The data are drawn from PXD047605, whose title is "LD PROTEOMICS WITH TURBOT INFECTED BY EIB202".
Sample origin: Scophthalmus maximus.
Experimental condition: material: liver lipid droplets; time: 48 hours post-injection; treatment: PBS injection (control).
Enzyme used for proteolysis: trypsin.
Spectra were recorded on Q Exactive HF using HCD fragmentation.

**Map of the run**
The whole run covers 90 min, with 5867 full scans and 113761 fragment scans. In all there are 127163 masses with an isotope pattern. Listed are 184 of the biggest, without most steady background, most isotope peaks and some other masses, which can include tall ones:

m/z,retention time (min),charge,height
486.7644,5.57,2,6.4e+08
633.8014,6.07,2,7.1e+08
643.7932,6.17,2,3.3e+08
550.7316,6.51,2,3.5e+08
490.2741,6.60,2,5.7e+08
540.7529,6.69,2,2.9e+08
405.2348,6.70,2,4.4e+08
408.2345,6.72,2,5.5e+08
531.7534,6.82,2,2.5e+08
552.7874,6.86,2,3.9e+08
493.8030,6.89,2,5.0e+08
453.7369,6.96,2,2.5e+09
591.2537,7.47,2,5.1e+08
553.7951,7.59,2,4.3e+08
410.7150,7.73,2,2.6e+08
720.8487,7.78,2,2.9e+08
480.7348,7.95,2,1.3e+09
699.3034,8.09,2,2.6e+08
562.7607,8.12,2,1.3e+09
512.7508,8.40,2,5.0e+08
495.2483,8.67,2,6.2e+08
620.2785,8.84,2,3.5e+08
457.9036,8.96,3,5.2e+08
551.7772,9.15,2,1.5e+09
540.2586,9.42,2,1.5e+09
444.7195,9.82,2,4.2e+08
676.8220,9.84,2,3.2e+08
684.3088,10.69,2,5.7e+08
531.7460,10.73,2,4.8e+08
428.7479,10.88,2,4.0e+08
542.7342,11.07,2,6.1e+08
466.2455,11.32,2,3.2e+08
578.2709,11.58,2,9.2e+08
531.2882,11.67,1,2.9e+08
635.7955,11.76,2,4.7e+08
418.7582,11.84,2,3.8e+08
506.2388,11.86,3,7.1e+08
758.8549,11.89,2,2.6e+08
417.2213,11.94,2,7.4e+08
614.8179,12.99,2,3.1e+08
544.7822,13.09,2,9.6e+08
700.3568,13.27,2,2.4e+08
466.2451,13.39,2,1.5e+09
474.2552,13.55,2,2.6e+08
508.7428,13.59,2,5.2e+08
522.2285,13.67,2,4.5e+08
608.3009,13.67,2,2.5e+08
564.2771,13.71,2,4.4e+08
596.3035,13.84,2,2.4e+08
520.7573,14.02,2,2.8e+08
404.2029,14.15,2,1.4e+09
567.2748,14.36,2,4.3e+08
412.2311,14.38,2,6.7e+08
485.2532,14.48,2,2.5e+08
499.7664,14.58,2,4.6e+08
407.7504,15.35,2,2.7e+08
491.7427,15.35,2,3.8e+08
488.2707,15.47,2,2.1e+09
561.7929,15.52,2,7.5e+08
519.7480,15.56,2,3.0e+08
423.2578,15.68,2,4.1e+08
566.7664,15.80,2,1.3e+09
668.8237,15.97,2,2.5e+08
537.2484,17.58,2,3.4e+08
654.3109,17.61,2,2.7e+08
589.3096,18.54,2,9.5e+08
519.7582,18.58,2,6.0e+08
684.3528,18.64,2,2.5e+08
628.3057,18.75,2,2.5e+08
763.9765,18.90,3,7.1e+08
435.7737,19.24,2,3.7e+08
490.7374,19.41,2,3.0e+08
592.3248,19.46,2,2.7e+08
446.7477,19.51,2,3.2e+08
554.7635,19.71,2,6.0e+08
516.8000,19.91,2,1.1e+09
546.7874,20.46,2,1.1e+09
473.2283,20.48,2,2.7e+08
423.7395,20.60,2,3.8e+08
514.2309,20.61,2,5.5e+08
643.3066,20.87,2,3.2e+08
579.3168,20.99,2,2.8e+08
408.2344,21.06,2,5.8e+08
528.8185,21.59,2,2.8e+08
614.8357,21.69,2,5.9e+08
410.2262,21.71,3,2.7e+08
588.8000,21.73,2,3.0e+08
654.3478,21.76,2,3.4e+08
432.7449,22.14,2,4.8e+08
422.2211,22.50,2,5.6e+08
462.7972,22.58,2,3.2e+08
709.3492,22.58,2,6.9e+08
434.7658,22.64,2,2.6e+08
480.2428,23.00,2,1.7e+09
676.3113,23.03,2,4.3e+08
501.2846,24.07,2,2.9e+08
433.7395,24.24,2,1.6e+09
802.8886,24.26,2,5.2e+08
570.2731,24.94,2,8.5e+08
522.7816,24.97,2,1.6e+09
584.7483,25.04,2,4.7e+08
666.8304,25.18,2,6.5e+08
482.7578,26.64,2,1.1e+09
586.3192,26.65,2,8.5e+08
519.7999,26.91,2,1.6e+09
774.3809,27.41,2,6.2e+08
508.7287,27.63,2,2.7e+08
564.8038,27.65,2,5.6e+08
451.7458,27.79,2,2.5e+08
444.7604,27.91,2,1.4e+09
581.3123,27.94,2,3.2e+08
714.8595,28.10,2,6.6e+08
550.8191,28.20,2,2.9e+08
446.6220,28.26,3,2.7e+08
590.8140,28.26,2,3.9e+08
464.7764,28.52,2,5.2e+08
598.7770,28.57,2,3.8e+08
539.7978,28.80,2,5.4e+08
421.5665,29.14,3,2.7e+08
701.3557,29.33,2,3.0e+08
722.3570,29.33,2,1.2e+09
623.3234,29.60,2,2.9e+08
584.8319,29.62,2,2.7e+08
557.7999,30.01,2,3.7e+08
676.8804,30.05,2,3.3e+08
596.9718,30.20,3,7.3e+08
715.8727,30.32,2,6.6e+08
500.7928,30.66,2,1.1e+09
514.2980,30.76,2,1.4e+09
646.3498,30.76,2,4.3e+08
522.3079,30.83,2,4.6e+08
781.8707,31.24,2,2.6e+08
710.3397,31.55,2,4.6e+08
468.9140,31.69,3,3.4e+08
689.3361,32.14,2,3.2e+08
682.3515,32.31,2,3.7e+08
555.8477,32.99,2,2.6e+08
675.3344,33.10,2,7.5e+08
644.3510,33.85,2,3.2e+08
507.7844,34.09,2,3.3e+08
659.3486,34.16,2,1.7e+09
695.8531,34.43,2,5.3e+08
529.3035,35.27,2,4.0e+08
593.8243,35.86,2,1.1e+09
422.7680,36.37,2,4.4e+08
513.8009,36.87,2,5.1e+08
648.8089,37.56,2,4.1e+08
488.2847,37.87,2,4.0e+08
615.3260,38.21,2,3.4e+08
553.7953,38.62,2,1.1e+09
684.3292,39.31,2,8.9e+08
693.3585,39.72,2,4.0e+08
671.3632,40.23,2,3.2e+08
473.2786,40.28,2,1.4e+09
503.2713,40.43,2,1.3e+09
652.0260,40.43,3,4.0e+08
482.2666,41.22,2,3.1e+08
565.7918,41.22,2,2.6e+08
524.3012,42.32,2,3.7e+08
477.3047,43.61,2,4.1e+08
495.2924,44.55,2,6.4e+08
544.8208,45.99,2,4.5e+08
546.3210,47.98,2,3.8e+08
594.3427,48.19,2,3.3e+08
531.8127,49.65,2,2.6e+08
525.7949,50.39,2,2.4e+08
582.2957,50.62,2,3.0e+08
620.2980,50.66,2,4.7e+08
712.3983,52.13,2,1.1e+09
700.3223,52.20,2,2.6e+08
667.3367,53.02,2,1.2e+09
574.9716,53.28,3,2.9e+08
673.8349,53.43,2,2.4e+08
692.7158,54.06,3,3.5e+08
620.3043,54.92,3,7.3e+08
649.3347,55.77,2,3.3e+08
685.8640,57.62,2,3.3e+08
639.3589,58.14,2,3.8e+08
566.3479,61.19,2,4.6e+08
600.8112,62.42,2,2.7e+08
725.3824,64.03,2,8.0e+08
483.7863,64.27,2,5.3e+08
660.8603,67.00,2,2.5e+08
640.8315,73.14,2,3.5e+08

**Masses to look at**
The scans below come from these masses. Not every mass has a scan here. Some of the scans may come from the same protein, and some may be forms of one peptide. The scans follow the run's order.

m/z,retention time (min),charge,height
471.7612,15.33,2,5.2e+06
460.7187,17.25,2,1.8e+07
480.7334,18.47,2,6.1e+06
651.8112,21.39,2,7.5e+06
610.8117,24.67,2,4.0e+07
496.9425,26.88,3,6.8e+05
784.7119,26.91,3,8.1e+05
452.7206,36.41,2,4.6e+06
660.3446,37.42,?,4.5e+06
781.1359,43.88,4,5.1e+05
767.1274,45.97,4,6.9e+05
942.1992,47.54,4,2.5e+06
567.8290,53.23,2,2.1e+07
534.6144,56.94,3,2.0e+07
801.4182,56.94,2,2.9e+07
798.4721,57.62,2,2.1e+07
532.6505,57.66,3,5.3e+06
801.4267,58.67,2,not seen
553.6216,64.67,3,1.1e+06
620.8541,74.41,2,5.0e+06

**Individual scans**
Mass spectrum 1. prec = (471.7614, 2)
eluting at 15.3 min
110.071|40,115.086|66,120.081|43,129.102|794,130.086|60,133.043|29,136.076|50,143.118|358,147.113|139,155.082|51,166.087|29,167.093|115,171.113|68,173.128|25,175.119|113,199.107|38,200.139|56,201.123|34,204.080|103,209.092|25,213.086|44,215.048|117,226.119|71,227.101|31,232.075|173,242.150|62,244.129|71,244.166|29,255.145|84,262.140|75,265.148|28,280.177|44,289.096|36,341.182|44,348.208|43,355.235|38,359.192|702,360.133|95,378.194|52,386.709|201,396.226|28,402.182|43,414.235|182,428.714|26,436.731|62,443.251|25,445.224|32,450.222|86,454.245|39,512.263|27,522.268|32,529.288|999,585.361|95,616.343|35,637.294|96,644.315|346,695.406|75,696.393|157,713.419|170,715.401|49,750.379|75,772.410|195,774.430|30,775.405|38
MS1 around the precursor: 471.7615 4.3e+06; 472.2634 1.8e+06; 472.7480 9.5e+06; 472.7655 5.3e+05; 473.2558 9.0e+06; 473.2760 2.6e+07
Sequence: GLKDPWAR
Chance of being right: 99%
From: NADH dehydrogenase [ubiquinone] 1 beta subcomplex subunit 3 (ndufb3, A0A8D3EG87)
Marked peaks:
| m/z | ion |
|---|---|
| 529.288 | y4+ |
| 143.118 | a2+ |
| 644.315 | y5+ |
| 386.709 | y6++ |
| 772.410 | y6+ |
| 414.235 | b4+ |
| 175.119 | y1+ |
| 171.113 | b2+ |
| 378.194 | y6-NH3++ |
| 341.182 | internal KDP |
| 199.107 | b4-NH3++ |
| 265.148 | y4++ |
| 396.226 | b4-H2O+ |
| 512.263 | y4-NH3+ |
| 443.251 | y7++ |

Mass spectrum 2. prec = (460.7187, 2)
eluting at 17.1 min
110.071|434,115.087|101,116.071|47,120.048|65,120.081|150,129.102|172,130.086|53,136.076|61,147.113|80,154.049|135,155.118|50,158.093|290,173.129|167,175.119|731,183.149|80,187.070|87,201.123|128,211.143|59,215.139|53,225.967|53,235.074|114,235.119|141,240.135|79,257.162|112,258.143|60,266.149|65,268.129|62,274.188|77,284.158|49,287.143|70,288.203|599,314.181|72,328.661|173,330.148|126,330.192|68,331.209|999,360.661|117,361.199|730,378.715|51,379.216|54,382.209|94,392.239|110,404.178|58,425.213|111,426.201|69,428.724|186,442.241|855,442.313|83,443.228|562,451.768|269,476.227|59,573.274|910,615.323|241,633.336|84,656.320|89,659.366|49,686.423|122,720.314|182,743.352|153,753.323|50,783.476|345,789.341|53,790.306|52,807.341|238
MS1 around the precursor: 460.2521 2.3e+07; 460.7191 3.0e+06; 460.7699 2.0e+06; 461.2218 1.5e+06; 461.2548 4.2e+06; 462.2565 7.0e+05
Sequence: LSM(+15.99)PDWR
Chance of being right: 99%
From: NADH dehydrogenase [ubiquinone] 1 beta subcomplex subunit 3 (ndufb3, A0A8D3EG87)
Marked peaks:
| m/z | ion |
|---|---|
| 573.274 | y4+ |
| 175.119 | y1+ |
| 361.199 | y2+ |
| 158.093 | y1-NH3+ |
| 807.341 | y6+ |
| 720.314 | y5+ |
| 328.661 | y5-CH4SO++ |
| 173.129 | a2+ |
| 743.352 | y6-CH4SO+ |
| 201.123 | b2+ |
| 330.148 | b3-H2O+ |
| 360.661 | y5++ |
| 656.320 | y5-CH4SO+ |
| 287.143 | y4++ |
| 476.227 | y3+ |
| 404.178 | y6++ |
| 789.341 | y6-H2O+ |

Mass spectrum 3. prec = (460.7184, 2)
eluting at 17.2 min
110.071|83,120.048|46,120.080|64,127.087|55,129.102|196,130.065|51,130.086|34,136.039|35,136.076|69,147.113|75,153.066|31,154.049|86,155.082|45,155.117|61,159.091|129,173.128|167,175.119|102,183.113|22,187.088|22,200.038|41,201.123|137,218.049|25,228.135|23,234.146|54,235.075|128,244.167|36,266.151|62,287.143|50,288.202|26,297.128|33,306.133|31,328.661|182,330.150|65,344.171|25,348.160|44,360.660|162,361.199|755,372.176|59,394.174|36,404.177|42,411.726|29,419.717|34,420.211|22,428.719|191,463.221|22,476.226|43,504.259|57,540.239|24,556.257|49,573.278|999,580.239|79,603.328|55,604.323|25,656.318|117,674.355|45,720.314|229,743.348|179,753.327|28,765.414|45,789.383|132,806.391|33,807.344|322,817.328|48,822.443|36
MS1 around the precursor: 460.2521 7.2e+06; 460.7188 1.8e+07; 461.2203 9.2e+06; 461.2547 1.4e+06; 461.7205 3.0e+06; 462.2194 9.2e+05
Same precursor as scan 2 and at about the same time. The peaks in common include scan 2's y2+, y3+, y4+, y4++, y5+, y5++, y6+ and y6++.
Sequence: LSM(+15.99)PDWR
Chance of being right: 99%
From: NADH dehydrogenase [ubiquinone] 1 beta subcomplex subunit 3 (ndufb3, A0A8D3EG87)
Marked peaks:
| m/z | ion |
|---|---|
| 573.278 | y4+ |
| 361.199 | y2+ |
| 807.344 | y6+ |
| 720.314 | y5+ |
| 428.719 | prec-CH4SO++ |
| 328.661 | y5-CH4SO++ |
| 743.348 | y6-CH4SO+ |
| 173.128 | a2+ |
| 360.660 | y5++ |
| 201.123 | b2+ |
| 159.091 | Imm-W |
| 235.075 | internal SM(+15.99) |
| 656.318 | y5-CH4SO+ |
| 175.119 | y1+ |
| 330.150 | b3-H2O+ |
| 372.176 | y6-CH4SO++ |
| 287.143 | y4++ |
| 556.257 | y4-NH3+ |
| 348.160 | b3+ |
| 476.226 | y3+ |
| 404.177 | y6++ |
| 344.171 | y2-NH3+ |
| 183.113 | b2-H2O+ |

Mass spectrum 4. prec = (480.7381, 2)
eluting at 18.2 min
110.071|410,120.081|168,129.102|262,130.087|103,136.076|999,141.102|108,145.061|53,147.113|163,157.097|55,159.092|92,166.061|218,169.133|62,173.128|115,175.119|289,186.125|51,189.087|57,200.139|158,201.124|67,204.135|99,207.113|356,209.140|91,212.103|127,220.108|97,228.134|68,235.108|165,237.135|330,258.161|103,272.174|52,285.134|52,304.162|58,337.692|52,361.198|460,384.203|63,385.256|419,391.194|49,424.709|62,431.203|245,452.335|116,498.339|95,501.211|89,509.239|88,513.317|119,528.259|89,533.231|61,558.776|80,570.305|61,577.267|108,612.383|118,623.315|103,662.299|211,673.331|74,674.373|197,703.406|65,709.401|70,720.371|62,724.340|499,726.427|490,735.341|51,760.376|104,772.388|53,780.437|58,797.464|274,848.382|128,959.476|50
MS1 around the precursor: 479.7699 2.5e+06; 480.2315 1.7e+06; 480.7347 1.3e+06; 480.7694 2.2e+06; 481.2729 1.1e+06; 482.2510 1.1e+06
Sequence: VHFTDWR
Chance of being right: 95%
From: Putative cytochrome b-c1 complex subunit 10-like (SMAX5B_022382, A0A2U9C3C1)
Marked peaks:
| m/z | ion |
|---|---|
| 724.340 | y5+ |
| 361.198 | y2+ |
| 110.071 | Imm-H |
| 237.135 | b2+ |
| 175.119 | y1+ |
| 431.203 | y6++ |
| 120.081 | Imm-F |
| 577.267 | y4+ |
| 159.092 | Imm-W |
| 209.140 | a2+ |
| 501.211 | internal HFTD |
| 384.203 | b3+ |

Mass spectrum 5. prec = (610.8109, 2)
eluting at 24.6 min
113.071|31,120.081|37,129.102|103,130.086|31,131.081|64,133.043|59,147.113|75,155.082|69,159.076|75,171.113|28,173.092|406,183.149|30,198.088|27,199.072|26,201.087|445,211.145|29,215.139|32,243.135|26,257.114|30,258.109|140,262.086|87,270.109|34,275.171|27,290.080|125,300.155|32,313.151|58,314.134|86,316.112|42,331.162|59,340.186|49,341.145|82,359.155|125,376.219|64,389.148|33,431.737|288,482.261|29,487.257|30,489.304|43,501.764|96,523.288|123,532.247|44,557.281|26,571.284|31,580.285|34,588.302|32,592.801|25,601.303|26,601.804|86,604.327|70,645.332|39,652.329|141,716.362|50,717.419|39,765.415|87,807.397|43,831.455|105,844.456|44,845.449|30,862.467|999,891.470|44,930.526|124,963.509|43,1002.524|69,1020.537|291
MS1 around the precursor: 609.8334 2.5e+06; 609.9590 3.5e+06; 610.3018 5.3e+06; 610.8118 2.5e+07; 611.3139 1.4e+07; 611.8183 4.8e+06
Sequence: AEGTPLEFTQK
Chance of being right: 99%
From: NADH dehydrogenase [ubiquinone] 1 beta subcomplex subunit 3 (ndufb3, A0A8D3EG87)
Marked peaks:
| m/z | ion |
|---|---|
| 862.467 | y7+ |
| 201.087 | b2+ |
| 173.092 | a2+ |
| 1020.537 | y9+ |
| 431.737 | y7++ |
| 652.329 | y5+ |
| 258.109 | b3+ |
| 359.155 | b4+ |
| 523.288 | y4+ |
| 129.102 | y1-H2O+ |
| 501.764 | y9-H2O++ |
| 765.415 | y6+ |
| 601.804 | prec-H2O++ |
| 341.145 | b4-H2O+ |
| 159.076 | internal GT |
| 147.113 | y1+ |
| 1002.524 | y9-H2O+ |
| 376.219 | y3+ |
| 131.081 | internal GT-CO |
| 331.162 | a4+ |
| 716.362 | internal PLEFTQ |
| 340.186 | internal PLE |
| 844.456 | y7-H2O+ |
| 963.509 | y8+ |
| 120.081 | Imm-F |
| 215.139 | internal LE-CO |
| 588.302 | internal PLEFT |
| 130.086 | y1-NH3+ |
| 183.149 | internal PL-CO |
| 487.257 | internal PLEF |
| 211.145 | internal PL |
| 482.261 | y8++ |
| 275.171 | y2+ |
| 243.135 | internal LE |

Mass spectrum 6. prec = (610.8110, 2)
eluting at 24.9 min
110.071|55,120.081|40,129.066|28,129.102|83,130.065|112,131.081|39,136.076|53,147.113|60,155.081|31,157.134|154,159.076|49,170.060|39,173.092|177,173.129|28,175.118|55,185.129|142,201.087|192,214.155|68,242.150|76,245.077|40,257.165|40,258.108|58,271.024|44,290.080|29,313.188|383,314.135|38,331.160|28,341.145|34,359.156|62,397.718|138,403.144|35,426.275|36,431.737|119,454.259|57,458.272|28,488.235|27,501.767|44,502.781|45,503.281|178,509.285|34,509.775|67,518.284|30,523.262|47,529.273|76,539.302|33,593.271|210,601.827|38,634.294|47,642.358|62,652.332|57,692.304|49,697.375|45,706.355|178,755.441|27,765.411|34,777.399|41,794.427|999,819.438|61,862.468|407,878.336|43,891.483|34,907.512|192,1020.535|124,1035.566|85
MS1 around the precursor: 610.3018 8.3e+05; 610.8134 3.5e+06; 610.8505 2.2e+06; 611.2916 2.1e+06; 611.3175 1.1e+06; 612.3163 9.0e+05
The same precursor as scan 5 and at about the same time. The peaks in common include scan 5's b3+, b4+, y1+, y5+, y6+, y7+, y7++ and y9+.
Sequence: AEGTPLEFTQK
Chance of being right: 99%
From: NADH dehydrogenase [ubiquinone] 1 beta subcomplex subunit 3 (ndufb3, A0A8D3EG87)
Marked peaks:
| m/z | ion |
|---|---|
| 862.468 | y7+ |
| 201.087 | b2+ |
| 173.092 | a2+ |
| 1020.535 | y9+ |
| 431.737 | y7++ |
| 129.102 | y1-H2O+ |
| 359.156 | b4+ |
| 147.113 | y1+ |
| 258.108 | b3+ |
| 652.332 | y5+ |
| 501.767 | y9-H2O++ |
| 120.081 | Imm-F |
| 341.145 | b4-H2O+ |
| 765.411 | y6+ |
| 331.160 | a4+ |
Looks chimeric with: GTDELLGVM(+15.99)DR/2 at m/z 611.29, with b2+ 159.076, y1+ 175.118, b4+ 403.144, y5+ 593.271, y6+ 706.355, y7+ 819.438

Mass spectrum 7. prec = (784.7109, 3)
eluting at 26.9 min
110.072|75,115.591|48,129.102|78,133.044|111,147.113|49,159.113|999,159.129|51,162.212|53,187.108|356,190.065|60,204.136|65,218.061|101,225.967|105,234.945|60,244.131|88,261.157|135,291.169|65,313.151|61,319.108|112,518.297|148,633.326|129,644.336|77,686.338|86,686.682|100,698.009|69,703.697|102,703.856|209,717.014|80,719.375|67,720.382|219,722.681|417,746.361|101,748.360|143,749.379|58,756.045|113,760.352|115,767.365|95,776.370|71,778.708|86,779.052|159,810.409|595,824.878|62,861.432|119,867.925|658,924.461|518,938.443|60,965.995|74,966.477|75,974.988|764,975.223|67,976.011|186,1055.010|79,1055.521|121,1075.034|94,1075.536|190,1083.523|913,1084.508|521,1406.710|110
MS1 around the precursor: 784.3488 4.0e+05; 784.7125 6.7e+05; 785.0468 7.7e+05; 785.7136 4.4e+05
Sequence: SVGC(+57.02)TIDGRPPHDVIDDINSGK
Chance of being right: 99%
From: Large ribosomal subunit protein uL11 (A0A8D3CRB9)
Marked peaks:
| m/z | ion |
|---|---|
| 159.113 | a2+ |
| 1083.523 | y20++ |
| 974.988 | y18++ |
| 867.925 | y16++ |
| 810.409 | y15++ |
| 924.461 | y17++ |
| 722.681 | y20+++ |
| 187.108 | b2+ |
| 703.856 | y13++ |
| 1075.536 | y10+ |
| 779.052 | prec-NH3+++ |
| 518.297 | y5+ |
| 748.360 | y7+ |
| 633.326 | y6+ |
| 1055.521 | y19++ 13C |
| 861.432 | y8+ |
| 319.108 | internal GC(+57.02)T |
| 133.044 | Imm-C(cam) |
| 1406.710 | y13+ |
| 746.361 | b14++ |
| 218.061 | internal GC(+57.02) |
| 244.131 | b3+ |
| 778.708 | prec-H2O+++ |
| 1055.010 | y19++ |
| 129.102 | y1-H2O+ |
| 110.072 | Imm-H |
| 966.477 | y18-NH3++ |
| 965.995 | y18-H2O++ |
| 204.136 | y2+ |
| 291.169 | y3+ |
| 190.065 | internal GC(+57.02)-CO |
| 147.113 | y1+ |

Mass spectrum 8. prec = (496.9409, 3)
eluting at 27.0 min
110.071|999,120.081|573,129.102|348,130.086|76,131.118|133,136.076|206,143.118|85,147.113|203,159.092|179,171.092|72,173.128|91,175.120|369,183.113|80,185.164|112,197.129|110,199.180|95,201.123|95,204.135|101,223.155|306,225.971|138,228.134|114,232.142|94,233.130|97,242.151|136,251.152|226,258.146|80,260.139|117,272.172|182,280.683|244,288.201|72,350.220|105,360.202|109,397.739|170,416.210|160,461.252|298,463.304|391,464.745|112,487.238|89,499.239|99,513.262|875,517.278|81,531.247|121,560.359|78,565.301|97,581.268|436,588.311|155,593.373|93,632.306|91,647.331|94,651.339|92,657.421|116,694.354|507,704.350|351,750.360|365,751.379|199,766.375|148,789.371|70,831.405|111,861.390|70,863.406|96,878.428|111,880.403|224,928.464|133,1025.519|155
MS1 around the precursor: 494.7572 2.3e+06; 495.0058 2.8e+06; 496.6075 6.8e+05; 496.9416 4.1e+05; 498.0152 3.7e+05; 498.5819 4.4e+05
Sequence: unassigned

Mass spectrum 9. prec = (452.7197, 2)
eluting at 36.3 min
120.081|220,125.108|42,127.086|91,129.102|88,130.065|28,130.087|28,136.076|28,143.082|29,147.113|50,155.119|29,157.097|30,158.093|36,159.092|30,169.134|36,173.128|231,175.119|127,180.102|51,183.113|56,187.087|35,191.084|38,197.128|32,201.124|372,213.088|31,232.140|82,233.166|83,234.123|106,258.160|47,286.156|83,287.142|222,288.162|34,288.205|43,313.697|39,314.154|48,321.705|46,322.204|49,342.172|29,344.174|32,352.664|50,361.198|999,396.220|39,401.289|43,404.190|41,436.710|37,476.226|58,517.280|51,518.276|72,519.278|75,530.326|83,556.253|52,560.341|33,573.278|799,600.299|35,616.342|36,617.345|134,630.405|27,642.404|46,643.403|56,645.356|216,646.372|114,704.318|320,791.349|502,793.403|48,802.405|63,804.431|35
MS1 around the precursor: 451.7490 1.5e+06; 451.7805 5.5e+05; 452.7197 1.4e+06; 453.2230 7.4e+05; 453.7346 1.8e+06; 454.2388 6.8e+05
Against scan 3, this peptide measures about 16.00 Da lighter. Shared peaks include that scan's b2+, y1+, y2+, y3+, y4+ and y4++. Shifted by that mass, divided by the ion's charge: scan 3's y5+ to 704.318, y5++ to 352.664, y6+ to 791.349.
Sequence: LSMPDWR
Chance of being right: 99%
From: NADH dehydrogenase [ubiquinone] 1 beta subcomplex subunit 3 (ndufb3, A0A8D3EG87)
Marked peaks:
| m/z | ion |
|---|---|
| 361.198 | y2+ |
| 573.278 | y4+ |
| 791.349 | y6+ |
| 201.124 | b2+ |
| 704.318 | y5+ |
| 173.128 | a2+ |
| 287.142 | y4++ |
| 175.119 | y1+ |
| 476.226 | y3+ |
| 183.113 | b2-H2O+ |
| 556.253 | y4-NH3+ |
| 352.664 | y5++ |
| 314.154 | b3-H2O+ |
| 158.093 | y1-NH3+ |
| 344.174 | y2-NH3+ |
| 213.088 | internal PD |
| 159.092 | Imm-W |

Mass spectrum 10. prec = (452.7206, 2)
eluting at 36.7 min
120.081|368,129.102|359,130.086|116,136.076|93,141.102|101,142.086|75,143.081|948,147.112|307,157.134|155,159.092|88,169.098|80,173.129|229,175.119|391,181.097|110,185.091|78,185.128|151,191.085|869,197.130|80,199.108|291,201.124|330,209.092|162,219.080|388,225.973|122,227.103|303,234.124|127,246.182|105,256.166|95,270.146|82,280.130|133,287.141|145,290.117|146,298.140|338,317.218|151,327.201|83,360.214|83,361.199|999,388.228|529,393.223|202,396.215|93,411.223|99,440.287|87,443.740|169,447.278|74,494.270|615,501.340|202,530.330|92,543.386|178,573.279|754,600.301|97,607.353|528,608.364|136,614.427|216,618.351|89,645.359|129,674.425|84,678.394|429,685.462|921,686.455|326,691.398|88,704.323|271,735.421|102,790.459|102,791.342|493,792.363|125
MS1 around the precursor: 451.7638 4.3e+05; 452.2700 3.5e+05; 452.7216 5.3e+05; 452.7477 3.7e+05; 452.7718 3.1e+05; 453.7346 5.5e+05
Same precursor as scan 9 and at about the same time. The peaks in common include scan 9's b2+, y1+, y2+, y4+, y4++, y5+ and y6+.
Sequence: LSMPDWR
Chance of being right: 95%
From: NADH dehydrogenase [ubiquinone] 1 beta subcomplex subunit 3 (ndufb3, A0A8D3EG87)
Marked peaks:
| m/z | ion |
|---|---|
| 361.199 | y2+ |
| 573.279 | y4+ |
| 791.342 | y6+ |
| 175.119 | y1+ |
| 201.124 | b2+ |
| 704.323 | y5+ |
| 173.129 | a2+ |
| 287.141 | y4++ |
| 159.092 | Imm-W |

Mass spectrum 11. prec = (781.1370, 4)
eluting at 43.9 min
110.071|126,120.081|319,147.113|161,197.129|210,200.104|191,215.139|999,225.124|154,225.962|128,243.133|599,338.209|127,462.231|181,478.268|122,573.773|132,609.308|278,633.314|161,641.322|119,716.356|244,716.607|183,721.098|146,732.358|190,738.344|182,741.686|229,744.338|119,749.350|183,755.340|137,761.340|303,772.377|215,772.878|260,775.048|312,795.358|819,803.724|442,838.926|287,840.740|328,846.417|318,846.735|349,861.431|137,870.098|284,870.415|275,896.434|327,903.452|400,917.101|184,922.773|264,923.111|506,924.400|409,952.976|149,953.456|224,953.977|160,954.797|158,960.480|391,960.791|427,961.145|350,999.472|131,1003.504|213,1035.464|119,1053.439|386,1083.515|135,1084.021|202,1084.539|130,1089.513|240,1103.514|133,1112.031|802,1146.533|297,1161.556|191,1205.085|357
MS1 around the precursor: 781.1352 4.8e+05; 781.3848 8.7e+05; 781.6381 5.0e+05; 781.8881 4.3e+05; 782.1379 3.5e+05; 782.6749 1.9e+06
Relative to scan 7, this peptide measures about 769.41 Da heavier. Shared peaks include scan 7's y1+, y6+ and y8+.
Sequence: EILGTAQSVGC(+57.02)TIDGRPPH(+57.02)DVIDDINSGK
Chance of being right: 60%
Other possibilities: EILGTAQSVGC(+57.02)TIDGRPPHD(+57.02)VIDDINSGK - 10%
Positional isomers that this scan does not fully resolve.
From: Large ribosomal subunit protein uL11 (A0A8D3CRB9), if the peptide is right
Marked peaks under the best match:
| m/z | ion |
|---|---|
| 215.139 | a2+ |
| 1112.031 | y20++ |
| 243.133 | b2+ |
| 923.111 | y26+++ 13C |
| 803.724 | y22+++ |
| 960.480 | y27+++ |
| 1205.085 | y22++ |
| 896.434 | y16++ |
| 846.417 | y23+++ |
| 838.926 | y15++ |
| 870.098 | y24+++ |
| 922.773 | y26+++ |
| 741.686 | y20+++ |
| 1003.504 | y18++ |
| 1084.021 | y19++ 13C |
| 1161.556 | y21++ |
| 200.104 | internal AQ |
| 732.358 | y13++ |
| 147.113 | y1+ |
| 633.314 | y6+ |
| 225.124 | b2-H2O+ |
| 952.976 | y17++ |
| 861.431 | y8+ |
| 1083.515 | y19++ |
| 1103.514 | y20-NH3++ |
| 338.209 | b3-H2O+ |
| 110.071 | Imm-H |

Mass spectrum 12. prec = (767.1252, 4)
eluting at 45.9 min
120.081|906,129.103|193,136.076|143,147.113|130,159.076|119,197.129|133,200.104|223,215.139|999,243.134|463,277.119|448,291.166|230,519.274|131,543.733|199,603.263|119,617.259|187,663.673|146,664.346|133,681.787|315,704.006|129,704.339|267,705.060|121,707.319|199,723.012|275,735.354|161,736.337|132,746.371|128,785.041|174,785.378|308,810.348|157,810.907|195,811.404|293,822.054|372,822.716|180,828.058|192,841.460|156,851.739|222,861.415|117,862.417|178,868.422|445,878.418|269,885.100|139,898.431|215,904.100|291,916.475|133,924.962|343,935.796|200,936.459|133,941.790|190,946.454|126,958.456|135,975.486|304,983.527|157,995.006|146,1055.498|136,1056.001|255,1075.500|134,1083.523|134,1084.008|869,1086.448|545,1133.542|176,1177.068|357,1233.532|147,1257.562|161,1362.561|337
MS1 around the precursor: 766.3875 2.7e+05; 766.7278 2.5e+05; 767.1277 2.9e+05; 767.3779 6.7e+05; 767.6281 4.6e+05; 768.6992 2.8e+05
Sequence: EILGTAQSVGC(+57.02)TIDGRPPHDVIDDIN(+0.98)SGK
Chance of being right: 95%
From: Large ribosomal subunit protein uL11 (A0A8D3CRB9)
Marked peaks:
| m/z | ion |
|---|---|
| 215.139 | a2+ |
| 1084.008 | y20++ |
| 243.134 | b2+ |
| 868.422 | y16++ |
| 1177.068 | y22++ |
| 924.962 | y17++ |
| 785.378 | y22+++ 13C |
| 975.486 | y18++ |
| 811.404 | b23+++ |
| 904.100 | y26+++ |
| 723.012 | y20+++ |
| 704.339 | y13++ |
| 1056.001 | y19++ 13C |
| 291.166 | y3+ |
| 200.104 | internal AQ |
| 810.907 | y15++ |
| 129.103 | y1-H2O+ |
| 941.790 | y27+++ |
| 862.417 | y8+ |
| 1133.542 | y21++ |
| 785.041 | y22+++ |
| 735.354 | b21+++ |
| 885.100 | y25+++ |
| 1055.498 | y19++ |
| 1075.500 | y20-NH3++ |
| 519.274 | y5+ |
| 147.113 | y1+ |
| 704.006 | y19+++ |
| 159.076 | internal GT |

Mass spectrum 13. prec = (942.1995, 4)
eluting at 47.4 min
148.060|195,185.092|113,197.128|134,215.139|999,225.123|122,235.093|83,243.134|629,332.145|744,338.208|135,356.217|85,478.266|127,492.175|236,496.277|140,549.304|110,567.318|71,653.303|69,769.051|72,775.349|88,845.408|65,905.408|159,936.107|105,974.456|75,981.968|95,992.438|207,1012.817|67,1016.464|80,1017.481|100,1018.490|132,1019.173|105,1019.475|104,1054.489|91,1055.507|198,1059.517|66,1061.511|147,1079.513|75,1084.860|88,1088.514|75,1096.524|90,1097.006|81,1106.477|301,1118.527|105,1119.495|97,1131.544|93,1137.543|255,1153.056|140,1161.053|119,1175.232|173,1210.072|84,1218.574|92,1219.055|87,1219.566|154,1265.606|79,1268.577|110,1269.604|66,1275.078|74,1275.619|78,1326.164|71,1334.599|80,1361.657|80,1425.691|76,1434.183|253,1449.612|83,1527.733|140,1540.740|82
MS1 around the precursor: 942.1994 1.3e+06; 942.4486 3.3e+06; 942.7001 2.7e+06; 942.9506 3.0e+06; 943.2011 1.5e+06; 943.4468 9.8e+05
Against scan 12, the neutral mass is about 700.30 Da heavier. Shared peaks include scan 12's b2+. Moved by the same mass, divided by the ion's charge: that scan's y5+ to 1219.566 (y11+ here), y13++ to 1054.489 (y19++ here), y15++ to 1161.053 (y21++ here), y16++ to 1218.574 (y22++ here), y25+++ to 1118.527 (y31+++ here).
Sequence: EILGTAQSVGC(+57.02)TIDGRPPHDVIDDINSGKVEC(+57.02)PSE
Chance of being right: 99%
From: Large ribosomal subunit protein uL11 (A0A8D3CRB9)
Marked peaks:
| m/z | ion |
|---|---|
| 215.139 | a2+ |
| 332.145 | y3+ |
| 243.134 | b2+ |
| 1106.477 | y10+ |
| 1137.543 | y32+++ |
| 492.175 | y4+ |
| 992.438 | y9+ |
| 148.060 | y1+ |
| 1175.232 | y33+++ |
| 905.408 | y8+ |
| 1219.566 | y11+ |
| 496.277 | b5-H2O+ |
| 338.208 | b3-H2O+ |
| 225.123 | b2-H2O+ |
| 1161.053 | y21++ |
| 185.092 | internal PS |
| 1118.527 | y31+++ |
| 1218.574 | y22++ |
| 1054.489 | y19++ |
| 356.217 | b3+ |
| 1449.612 | y13+ |
| 235.093 | y2+ |
| 1334.599 | y12+ |
| 1265.606 | b24-NH3++ |
| 1275.078 | y23++ |
| 567.318 | b6-H2O+ |

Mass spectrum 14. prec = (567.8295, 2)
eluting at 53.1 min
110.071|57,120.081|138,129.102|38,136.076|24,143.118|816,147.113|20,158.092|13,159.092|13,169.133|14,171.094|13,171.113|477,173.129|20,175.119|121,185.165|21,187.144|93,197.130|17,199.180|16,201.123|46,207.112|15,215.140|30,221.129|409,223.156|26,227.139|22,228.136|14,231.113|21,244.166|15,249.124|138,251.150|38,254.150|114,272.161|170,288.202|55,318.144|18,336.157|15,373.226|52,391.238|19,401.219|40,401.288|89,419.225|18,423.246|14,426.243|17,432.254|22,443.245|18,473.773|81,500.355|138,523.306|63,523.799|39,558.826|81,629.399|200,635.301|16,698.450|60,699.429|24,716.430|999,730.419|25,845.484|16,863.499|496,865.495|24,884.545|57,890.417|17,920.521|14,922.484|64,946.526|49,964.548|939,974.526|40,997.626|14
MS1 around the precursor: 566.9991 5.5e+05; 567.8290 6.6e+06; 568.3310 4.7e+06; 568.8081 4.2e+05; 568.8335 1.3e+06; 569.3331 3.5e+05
Sequence: AVTFSEVLLR
Chance of being right: 99%
From: NADH dehydrogenase [ubiquinone] 1 beta subcomplex subunit 3 (ndufb3, A0A8D3EG87)
Marked peaks:
| m/z | ion |
|---|---|
| 716.430 | y6+ |
| 964.548 | y8+ |
| 143.118 | a2+ |
| 863.499 | y7+ |
| 171.113 | b2+ |
| 221.129 | internal TF-CO |
| 629.399 | y5+ |
| 272.161 | b3+ |
| 120.081 | Imm-F |
| 500.355 | y4+ |
| 249.124 | internal TF |
| 175.119 | y1+ |
| 254.150 | b3-H2O+ |
| 401.288 | y3+ |
| 473.773 | y8-H2O++ |
| 558.826 | prec-H2O++ |
| 523.306 | y9-H2O++ |
| 288.202 | y2+ |
| 201.123 | internal VT |
| 401.219 | b4-H2O+ |
| 523.799 | y9-NH3++ |
| 432.254 | y7++ |
| 231.113 | internal TF-H2O |
| 173.129 | internal VT-CO |
| 318.144 | internal TFS-H2O |
| 419.225 | b4+ |
| 845.484 | y7-H2O+ |
| 635.301 | b6+ |
| 244.166 | a3+ |
| 336.157 | internal TFS |
| 423.246 | y7-H2O++ |
| 158.092 | y1-NH3+ |

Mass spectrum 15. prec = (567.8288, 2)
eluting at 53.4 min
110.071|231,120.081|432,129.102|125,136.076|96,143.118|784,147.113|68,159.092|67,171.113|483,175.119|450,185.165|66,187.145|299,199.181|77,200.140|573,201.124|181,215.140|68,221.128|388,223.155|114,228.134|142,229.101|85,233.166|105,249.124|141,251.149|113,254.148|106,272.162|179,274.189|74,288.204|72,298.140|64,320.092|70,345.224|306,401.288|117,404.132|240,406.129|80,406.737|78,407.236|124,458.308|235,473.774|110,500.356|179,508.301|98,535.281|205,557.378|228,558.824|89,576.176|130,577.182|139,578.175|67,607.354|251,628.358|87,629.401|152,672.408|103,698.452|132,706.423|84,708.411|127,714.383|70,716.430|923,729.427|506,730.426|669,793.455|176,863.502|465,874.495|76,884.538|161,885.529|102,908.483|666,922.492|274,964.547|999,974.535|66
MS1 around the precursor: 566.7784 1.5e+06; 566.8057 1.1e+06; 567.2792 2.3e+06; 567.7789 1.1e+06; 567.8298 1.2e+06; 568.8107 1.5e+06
Same precursor as scan 14 and at about the same time. Shared peaks include that scan's y1+, y2+, y3+, y4+, y5+, y6+, y7+ and y8+.
Sequence: AVTFSEVLLR
Chance of being right: 99%
From: NADH dehydrogenase [ubiquinone] 1 beta subcomplex subunit 3 (ndufb3, A0A8D3EG87)
Marked peaks:
| m/z | ion |
|---|---|
| 964.547 | y8+ |
| 716.430 | y6+ |
| 143.118 | a2+ |
| 171.113 | b2+ |
| 863.502 | y7+ |
| 175.119 | y1+ |
| 120.081 | Imm-F |
| 272.162 | b3+ |
| 500.356 | y4+ |
| 629.401 | y5+ |
| 401.288 | y3+ |
| 473.774 | y8-H2O++ |
| 254.148 | b3-H2O+ |
| 558.824 | prec-H2O++ |
| 288.204 | y2+ |

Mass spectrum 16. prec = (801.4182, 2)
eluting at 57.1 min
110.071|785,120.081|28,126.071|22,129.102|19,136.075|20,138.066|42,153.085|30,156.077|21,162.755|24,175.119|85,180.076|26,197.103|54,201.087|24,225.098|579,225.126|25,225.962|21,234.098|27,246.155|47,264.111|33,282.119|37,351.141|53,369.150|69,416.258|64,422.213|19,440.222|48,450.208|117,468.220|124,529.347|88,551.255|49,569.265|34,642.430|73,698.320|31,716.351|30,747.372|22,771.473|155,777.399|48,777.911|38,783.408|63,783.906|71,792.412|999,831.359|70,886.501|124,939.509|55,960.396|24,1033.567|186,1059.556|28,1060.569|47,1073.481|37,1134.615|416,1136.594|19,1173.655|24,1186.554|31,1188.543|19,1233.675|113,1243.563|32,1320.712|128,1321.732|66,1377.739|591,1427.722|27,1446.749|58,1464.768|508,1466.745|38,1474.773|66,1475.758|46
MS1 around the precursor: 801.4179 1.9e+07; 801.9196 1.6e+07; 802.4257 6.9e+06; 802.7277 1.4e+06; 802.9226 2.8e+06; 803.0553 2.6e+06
Sequence: HSGSVTFDEILGIAR
Chance of being right: 99%
From: Large ribosomal subunit protein uL11 (A0A8D3CRB9)
Marked peaks:
| m/z | ion |
|---|---|
| 792.412 | prec-H2O++ |
| 110.071 | Imm-H |
| 1377.739 | y13+ |
| 225.098 | b2+ |
| 1464.768 | y14+ |
| 1134.615 | y10+ |
| 1033.567 | y9+ |
| 771.473 | y7+ |
| 1320.712 | y12+ |
| 886.501 | y8+ |
| 468.220 | b5+ |
| 450.208 | b5-H2O+ |
| 1233.675 | y11+ |
| 529.347 | y5+ |
| 175.119 | y1+ |
| 642.430 | y6+ |
| 831.359 | b8+ |
| 369.150 | b4+ |
| 416.258 | y4+ |
| 1446.749 | y14-H2O+ |
| 197.103 | a2+ |
| 351.141 | b4-H2O+ |
| 551.255 | b6-H2O+ |
| 440.222 | a5+ |
| 246.155 | y2+ |
| 1073.481 | b10+ |
| 282.119 | b3+ |
| 569.265 | b6+ |
| 264.111 | b3-H2O+ |
| 698.320 | b7-H2O+ |
| 1186.554 | b11+ |
| 120.081 | Imm-F |
| 1427.722 | b14+ |
| 960.396 | b9+ |

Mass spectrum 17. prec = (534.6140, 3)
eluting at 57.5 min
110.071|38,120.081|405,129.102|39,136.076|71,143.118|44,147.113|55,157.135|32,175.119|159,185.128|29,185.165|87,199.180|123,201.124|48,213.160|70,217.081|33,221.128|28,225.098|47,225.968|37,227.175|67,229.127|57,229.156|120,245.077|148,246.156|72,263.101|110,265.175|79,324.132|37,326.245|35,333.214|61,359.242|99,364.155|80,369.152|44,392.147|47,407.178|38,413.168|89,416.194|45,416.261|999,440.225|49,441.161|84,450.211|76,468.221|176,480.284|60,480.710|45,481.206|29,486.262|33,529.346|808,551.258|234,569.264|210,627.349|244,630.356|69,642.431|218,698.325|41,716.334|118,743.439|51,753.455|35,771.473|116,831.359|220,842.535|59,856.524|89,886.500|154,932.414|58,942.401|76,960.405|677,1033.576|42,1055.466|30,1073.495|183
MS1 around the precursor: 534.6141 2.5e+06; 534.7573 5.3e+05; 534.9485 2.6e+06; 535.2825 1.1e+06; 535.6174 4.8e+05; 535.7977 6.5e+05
The same neutral mass as scan 16, at another charge and at about the same time. Recurring here: scan 16's y1+, y2+, y4+, y5+, y6+, y7+, y8+ and y9+.
Sequence: HSGSVTFDEILGIAR
Chance of being right: 99%
From: Large ribosomal subunit protein uL11 (A0A8D3CRB9)
Marked peaks:
| m/z | ion |
|---|---|
| 416.261 | y4+ |
| 529.346 | y5+ |
| 960.405 | b9+ |
| 120.081 | Imm-F |
| 551.258 | b6-H2O+ |
| 831.359 | b8+ |
| 642.431 | y6+ |
| 569.264 | b6+ |
| 1073.495 | b10+ |
| 468.221 | b5+ |
| 175.119 | y1+ |
| 886.500 | y8+ |
| 245.077 | internal DE |
| 199.180 | internal IL-CO |
| 716.334 | b7+ |
| 771.473 | y7+ |
| 263.101 | internal FD |
| 359.242 | y3+ |
| 265.175 | y5++ |
| 942.401 | b9-H2O+ |
| 450.211 | b5-H2O+ |
| 246.156 | y2+ |
| 227.175 | internal IL |
| 932.414 | a9+ |
| 229.127 | y2-NH3+ |
| 440.225 | a5+ |
| 201.124 | internal VT |
| 392.147 | internal FDE |
| 225.098 | b2+ |
| 480.710 | b9++ |
| 369.152 | b4+ |
| 1033.576 | y9+ |
| 698.325 | b7-H2O+ |
| 110.071 | Imm-H |
| 407.178 | b8-H2O++ |
| 753.455 | y7-H2O+ |
| 217.081 | internal DE-CO |
| 157.135 | internal IA-CO |
| 185.128 | internal IA |

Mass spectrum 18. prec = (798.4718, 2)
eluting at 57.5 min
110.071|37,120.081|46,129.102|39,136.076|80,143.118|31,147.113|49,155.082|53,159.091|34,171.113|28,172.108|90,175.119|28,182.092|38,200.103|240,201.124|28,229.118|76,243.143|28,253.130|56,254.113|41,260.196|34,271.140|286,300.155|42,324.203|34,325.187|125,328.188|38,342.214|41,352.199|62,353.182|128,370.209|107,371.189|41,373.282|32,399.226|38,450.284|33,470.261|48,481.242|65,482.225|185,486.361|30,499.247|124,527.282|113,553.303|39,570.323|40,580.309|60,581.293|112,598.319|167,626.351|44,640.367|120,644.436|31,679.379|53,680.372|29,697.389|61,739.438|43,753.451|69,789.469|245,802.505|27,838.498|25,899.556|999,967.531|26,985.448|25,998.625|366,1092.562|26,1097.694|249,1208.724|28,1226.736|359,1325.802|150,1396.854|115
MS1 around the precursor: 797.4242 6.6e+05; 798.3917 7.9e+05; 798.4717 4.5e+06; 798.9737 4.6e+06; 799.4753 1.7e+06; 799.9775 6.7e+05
Sequence: QAAVEVVPSASALIIK
Chance of being right: 99%
From: Large ribosomal subunit protein uL11 (A0A8D3CRB9)
Marked peaks:
| m/z | ion |
|---|---|
| 899.556 | y9+ |
| 998.625 | y10+ |
| 1226.736 | y12+ |
| 271.140 | b3+ |
| 1097.694 | y11+ |
| 789.469 | prec-H2O++ |
| 200.103 | b2+ |
| 482.225 | b5-NH3+ |
| 598.319 | b6+ |
| 1325.802 | y13+ |
| 353.182 | b4-NH3+ |
| 499.247 | b5+ |
| 1396.854 | y14+ |
| 527.282 | internal PSASAL |
| 581.293 | b6-NH3+ |
| 370.209 | b4+ |
| 172.108 | a2+ |
| 229.118 | internal VE |
| 481.242 | b5-H2O+ |
| 352.199 | b4-H2O+ |
| 697.389 | b7+ |
| 580.309 | b6-H2O+ |
| 253.130 | b3-H2O+ |
| 679.379 | b7-H2O+ |
| 147.113 | y1+ |
| 300.155 | internal AVE |
| 254.113 | b3-NH3+ |
| 342.214 | a4+ |
| 570.323 | a6+ |
| 129.102 | y1-H2O+ |
| 328.188 | internal VEV |
| 182.092 | b2-H2O+ |
| 399.226 | internal AVEV |
| 260.196 | y2+ |
| 450.284 | y9++ |
| 373.282 | y3+ |
| 143.118 | internal AV-CO |
| 644.436 | y6+ |
| 486.361 | y4+ |
| 171.113 | internal AV |
| 201.124 | internal VE-CO |
| 1208.724 | y12-H2O+ |
| 243.143 | a3+ |
| 802.505 | y8+ |
| 1092.562 | b12-H2O+ |

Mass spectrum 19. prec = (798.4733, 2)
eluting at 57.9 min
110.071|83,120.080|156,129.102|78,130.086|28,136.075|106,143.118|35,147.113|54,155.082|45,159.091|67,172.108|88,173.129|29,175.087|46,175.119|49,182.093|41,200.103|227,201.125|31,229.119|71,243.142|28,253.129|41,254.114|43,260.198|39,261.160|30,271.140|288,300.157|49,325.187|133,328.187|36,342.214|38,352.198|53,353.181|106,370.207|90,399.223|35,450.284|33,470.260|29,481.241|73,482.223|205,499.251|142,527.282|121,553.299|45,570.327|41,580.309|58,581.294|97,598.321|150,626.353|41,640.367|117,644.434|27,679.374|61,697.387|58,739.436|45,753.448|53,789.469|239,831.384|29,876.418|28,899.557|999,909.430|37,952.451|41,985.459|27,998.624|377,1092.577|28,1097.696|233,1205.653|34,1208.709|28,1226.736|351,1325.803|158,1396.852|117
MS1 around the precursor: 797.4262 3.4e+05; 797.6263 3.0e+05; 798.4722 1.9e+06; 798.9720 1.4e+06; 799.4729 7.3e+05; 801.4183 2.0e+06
The same precursor as scan 18 and at about the same time. Recurring here: scan 18's y6+, y9+, y9++, y10+, y11+, y12+, y13+ and y14+.
Sequence: QAAVEVVPSASALIIK
Chance of being right: 99%
From: Large ribosomal subunit protein uL11 (A0A8D3CRB9)
Marked peaks:
| m/z | ion |
|---|---|
| 899.557 | y9+ |
| 998.624 | y10+ |
| 1226.736 | y12+ |
| 271.140 | b3+ |
| 789.469 | prec-H2O++ |
| 1097.696 | y11+ |
| 200.103 | b2+ |
| 482.223 | b5-NH3+ |
| 1325.803 | y13+ |
| 598.321 | b6+ |
| 499.251 | b5+ |
| 527.282 | internal PSASAL |
| 1396.852 | y14+ |
| 353.181 | b4-NH3+ |
| 581.294 | b6-NH3+ |
| 370.207 | b4+ |
| 172.108 | a2+ |
| 129.102 | y1-H2O+ |
| 481.241 | b5-H2O+ |
| 229.119 | internal VE |
| 679.374 | b7-H2O+ |
| 697.387 | b7+ |
| 580.309 | b6-H2O+ |
| 147.113 | y1+ |
| 352.198 | b4-H2O+ |
| 300.157 | internal AVE |
| 254.114 | b3-NH3+ |
| 182.093 | b2-H2O+ |
| 253.129 | b3-H2O+ |
| 570.327 | a6+ |
| 260.198 | y2+ |
| 342.214 | a4+ |
| 328.187 | internal VEV |
| 399.223 | internal AVEV |
| 1205.653 | b13-H2O+ |
| 450.284 | y9++ |
| 201.125 | internal VE-CO |
| 243.142 | a3+ |
| 130.086 | y1-NH3+ |
| 1092.577 | b12-H2O+ |
| 644.434 | y6+ |

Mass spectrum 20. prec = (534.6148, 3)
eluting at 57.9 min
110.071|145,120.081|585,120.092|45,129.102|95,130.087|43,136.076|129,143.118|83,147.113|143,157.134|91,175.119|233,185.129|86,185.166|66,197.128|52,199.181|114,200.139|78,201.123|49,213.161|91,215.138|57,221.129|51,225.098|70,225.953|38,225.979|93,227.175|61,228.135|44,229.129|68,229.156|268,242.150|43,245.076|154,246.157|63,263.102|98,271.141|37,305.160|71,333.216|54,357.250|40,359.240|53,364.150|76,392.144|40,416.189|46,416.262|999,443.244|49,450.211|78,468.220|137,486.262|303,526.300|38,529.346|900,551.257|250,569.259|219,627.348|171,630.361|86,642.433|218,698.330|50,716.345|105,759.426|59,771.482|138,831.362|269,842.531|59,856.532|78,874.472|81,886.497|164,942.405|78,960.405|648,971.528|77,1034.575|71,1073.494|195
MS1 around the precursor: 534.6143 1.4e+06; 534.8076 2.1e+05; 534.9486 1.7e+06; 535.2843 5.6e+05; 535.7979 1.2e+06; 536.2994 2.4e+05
Same neutral mass as scan 16, at another charge. Recurring here: scan 16's b10+, y1+, y2+, y4+, y5+, y6+, y7+ and y8+.
Sequence: HSGSVTFDEILGIAR
Chance of being right: 99%
From: Large ribosomal subunit protein uL11 (A0A8D3CRB9)
Marked peaks:
| m/z | ion |
|---|---|
| 416.262 | y4+ |
| 529.346 | y5+ |
| 960.405 | b9+ |
| 120.081 | Imm-F |
| 831.362 | b8+ |
| 551.257 | b6-H2O+ |
| 175.119 | y1+ |
| 569.259 | b6+ |
| 642.433 | y6+ |
| 1073.494 | b10+ |
| 886.497 | y8+ |
| 245.076 | internal DE |
| 110.071 | Imm-H |
| 771.482 | y7+ |
| 468.220 | b5+ |
| 199.181 | internal IL-CO |
| 716.345 | b7+ |
| 263.102 | internal FD |
| 157.134 | internal IA-CO |
| 185.129 | internal IA |
| 450.211 | b5-H2O+ |
| 942.405 | b9-H2O+ |
| 364.150 | internal TFD |
| 225.098 | b2+ |
| 229.129 | y2-NH3+ |
| 246.157 | y2+ |
| 227.175 | internal IL |
| 359.240 | y3+ |
| 698.330 | b7-H2O+ |
| 201.123 | internal VT |
| 416.189 | b8++ |
| 242.150 | internal GIA |
| 392.144 | internal FDE |

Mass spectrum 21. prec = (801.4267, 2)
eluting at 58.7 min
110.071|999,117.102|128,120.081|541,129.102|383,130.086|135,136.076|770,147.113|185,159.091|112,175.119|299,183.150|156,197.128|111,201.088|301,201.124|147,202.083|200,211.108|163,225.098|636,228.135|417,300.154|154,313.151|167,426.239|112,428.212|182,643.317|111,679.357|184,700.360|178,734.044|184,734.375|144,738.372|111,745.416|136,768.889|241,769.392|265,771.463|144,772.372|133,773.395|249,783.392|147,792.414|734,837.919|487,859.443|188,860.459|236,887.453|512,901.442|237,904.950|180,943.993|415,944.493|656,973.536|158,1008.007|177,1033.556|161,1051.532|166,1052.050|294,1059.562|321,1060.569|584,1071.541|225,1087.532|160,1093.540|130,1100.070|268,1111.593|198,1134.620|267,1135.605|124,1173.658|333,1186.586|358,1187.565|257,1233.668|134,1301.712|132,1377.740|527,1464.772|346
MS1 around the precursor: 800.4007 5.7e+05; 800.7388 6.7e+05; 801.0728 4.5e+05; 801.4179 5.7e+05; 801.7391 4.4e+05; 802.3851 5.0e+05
The same precursor as scan 16, but 2 min later. The peaks in common include that scan's b2+, y1+, y7+, y9+, y10+, y11+, y13+ and y14+.
Sequence: HSGSVTFDEILGIAR
Chance of being right: 90%
From: Large ribosomal subunit protein uL11 (A0A8D3CRB9)
Marked peaks:
| m/z | ion |
|---|---|
| 110.071 | Imm-H |
| 792.414 | prec-H2O++ |
| 225.098 | b2+ |
| 120.081 | Imm-F |
| 1377.740 | y13+ |
| 1186.586 | b11+ |
| 1464.772 | y14+ |
| 175.119 | y1+ |
| 1134.620 | y10+ |
| 1033.556 | y9+ |
| 771.463 | y7+ |
| 1233.668 | y11+ |

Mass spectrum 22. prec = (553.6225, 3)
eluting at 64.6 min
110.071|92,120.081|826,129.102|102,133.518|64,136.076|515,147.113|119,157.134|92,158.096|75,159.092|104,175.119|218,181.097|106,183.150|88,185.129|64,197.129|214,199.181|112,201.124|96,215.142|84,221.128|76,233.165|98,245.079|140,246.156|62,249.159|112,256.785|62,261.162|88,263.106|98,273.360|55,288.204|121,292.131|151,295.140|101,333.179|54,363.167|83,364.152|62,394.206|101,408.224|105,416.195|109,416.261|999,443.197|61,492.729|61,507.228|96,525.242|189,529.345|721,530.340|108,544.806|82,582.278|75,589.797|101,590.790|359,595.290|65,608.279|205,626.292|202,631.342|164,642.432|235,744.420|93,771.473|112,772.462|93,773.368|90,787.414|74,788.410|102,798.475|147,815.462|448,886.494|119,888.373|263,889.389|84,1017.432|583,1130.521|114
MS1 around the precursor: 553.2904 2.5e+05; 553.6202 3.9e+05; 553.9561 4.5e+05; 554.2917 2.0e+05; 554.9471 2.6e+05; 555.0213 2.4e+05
Sequence: H(+57.02)SGSVTFDEILGIAR
Chance of being right: 35%
Other possibilities: (+57.02)-HSGSVTFDEILGIAR - 30%
Positional isomers that this scan does not fully resolve.
From: Large ribosomal subunit protein uL11 (A0A8D3CRB9), if the peptide is right
Marked peaks under the best match:
| m/z | ion |
|---|---|
| 416.261 | y4+ |
| 120.081 | Imm-F |
| 529.345 | y5+ |
| 1017.432 | b9+ |
| 888.373 | b8+ |
| 642.432 | y6+ |
| 175.119 | y1+ |
| 608.279 | b6-H2O+ |
| 626.292 | b6+ |
| 525.242 | b5+ |
| 245.079 | internal DE |
| 886.494 | y8+ |
| 1130.521 | b10+ |
| 771.473 | y7+ |
| 263.106 | internal FD |
| 201.124 | internal VT |
| 507.228 | b5-H2O+ |
| 157.134 | internal IA-CO |
| 110.071 | Imm-H |
| 773.368 | b7+ |
| 185.129 | internal IA |
| 364.152 | internal TFD |
| 246.156 | y2+ |

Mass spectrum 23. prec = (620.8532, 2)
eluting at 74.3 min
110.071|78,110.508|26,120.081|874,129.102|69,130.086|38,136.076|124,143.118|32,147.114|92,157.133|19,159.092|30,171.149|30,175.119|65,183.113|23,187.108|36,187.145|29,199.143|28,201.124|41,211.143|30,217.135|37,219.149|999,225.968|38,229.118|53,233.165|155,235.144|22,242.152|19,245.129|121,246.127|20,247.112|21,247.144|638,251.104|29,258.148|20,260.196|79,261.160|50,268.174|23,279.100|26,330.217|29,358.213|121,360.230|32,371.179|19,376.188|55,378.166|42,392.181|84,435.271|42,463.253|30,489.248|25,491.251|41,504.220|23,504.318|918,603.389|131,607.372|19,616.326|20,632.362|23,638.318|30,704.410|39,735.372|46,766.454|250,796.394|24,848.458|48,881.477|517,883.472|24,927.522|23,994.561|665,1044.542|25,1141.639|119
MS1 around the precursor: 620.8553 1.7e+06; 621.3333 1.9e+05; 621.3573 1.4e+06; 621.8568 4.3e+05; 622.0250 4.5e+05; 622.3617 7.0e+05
Sequence: VFLDYVPFIK
Chance of being right: 99%
From: Putative cytochrome b-c1 complex subunit 10-like (SMAX5B_022382, A0A2U9C3C1)
Marked peaks:
| m/z | ion |
|---|---|
| 219.149 | a2+ |
| 504.318 | y4+ |
| 120.081 | Imm-F |
| 994.561 | y8+ |
| 247.144 | b2+ |
| 881.477 | y7+ |
| 766.454 | y6+ |
| 233.165 | internal FL-CO |
| 603.389 | y5+ |
| 136.076 | Imm-Y |
| 245.129 | internal PF |
| 358.213 | internal PFI |
| 1141.639 | y9+ |
| 147.114 | y1+ |
| 392.181 | internal LDY |
| 260.196 | y2+ |
| 129.102 | y1-H2O+ |
| 376.188 | internal FLD |
| 229.118 | internal LD |
| 261.160 | internal FL |
| 378.166 | internal DYV |
| 491.251 | internal LDYV |
| 201.124 | internal LD-CO |
| 130.086 | y1-NH3+ |
| 217.135 | internal PF-CO |
| 360.230 | b3+ |
| 638.318 | b5+ |
| 251.104 | internal DY-CO |
| 279.100 | internal DY |

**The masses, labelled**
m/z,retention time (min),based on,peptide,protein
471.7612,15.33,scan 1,GLKDPWAR,ndufb3
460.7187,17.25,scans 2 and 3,LSM(+15.99)PDWR,ndufb3
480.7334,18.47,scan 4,VHFTDWR,Putative cytochrome b-c1 complex subunit 10-like (A0A2U9C3C1)
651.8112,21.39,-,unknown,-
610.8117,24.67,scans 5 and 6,AEGTPLEFTQK,ndufb3
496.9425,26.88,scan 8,unknown,-
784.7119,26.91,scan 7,SVGC(+57.02)TIDGRPPHDVIDDINSGK,Large ribosomal subunit protein uL11 (A0A8D3CRB9)
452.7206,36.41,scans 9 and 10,LSMPDWR,ndufb3
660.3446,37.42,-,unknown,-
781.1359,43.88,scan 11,EILGTAQSVGC(+57.02)TIDGRPPH(+57.02)DVIDDINSGK (uncertain),"Large ribosomal subunit protein uL11 (A0A8D3CRB9), if the peptide is right"
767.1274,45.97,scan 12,EILGTAQSVGC(+57.02)TIDGRPPHDVIDDIN(+0.98)SGK,Large ribosomal subunit protein uL11 (A0A8D3CRB9)
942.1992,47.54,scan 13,EILGTAQSVGC(+57.02)TIDGRPPHDVIDDINSGKVEC(+57.02)PSE,Large ribosomal subunit protein uL11 (A0A8D3CRB9)
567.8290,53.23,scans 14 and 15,AVTFSEVLLR,ndufb3
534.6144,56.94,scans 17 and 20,HSGSVTFDEILGIAR,Large ribosomal subunit protein uL11 (A0A8D3CRB9)
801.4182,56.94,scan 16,HSGSVTFDEILGIAR,Large ribosomal subunit protein uL11 (A0A8D3CRB9)
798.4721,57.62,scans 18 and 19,QAAVEVVPSASALIIK,Large ribosomal subunit protein uL11 (A0A8D3CRB9)
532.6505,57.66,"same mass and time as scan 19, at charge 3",QAAVEVVPSASALIIK,Large ribosomal subunit protein uL11 (A0A8D3CRB9)
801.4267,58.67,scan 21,HSGSVTFDEILGIAR,Large ribosomal subunit protein uL11 (A0A8D3CRB9)
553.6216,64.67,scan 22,H(+57.02)SGSVTFDEILGIAR (only a guess),"Large ribosomal subunit protein uL11 (A0A8D3CRB9), if the peptide is right"
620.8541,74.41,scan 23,VFLDYVPFIK,Putative cytochrome b-c1 complex subunit 10-like (A0A2U9C3C1)

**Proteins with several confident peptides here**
- Scans 1, 2, 3, 5, 6, 9, 10, 14 and 15: 4 peptides of NADH dehydrogenase [ubiquinone] 1 beta subcomplex subunit 3 (ndufb3, A0A8D3EG87). These scans cover residues 10-16, 20-30, 36-43 and 56-65 of its 97 residues.
- Scans 4 and 23: 2 peptides of Putative cytochrome b-c1 complex subunit 10-like (SMAX5B_022382, A0A2U9C3C1). These scans cover residues 102-118 of its 125 residues.
- Scans 7, 12, 13, 16, 17, 18, 19, 20 and 21: 5 peptides of Large ribosomal subunit protein uL11 (A0A8D3CRB9). These scans cover residues 74-89, 106-120 and 137-171 of its 171 residues. Scans 11 and 22 may belong here too.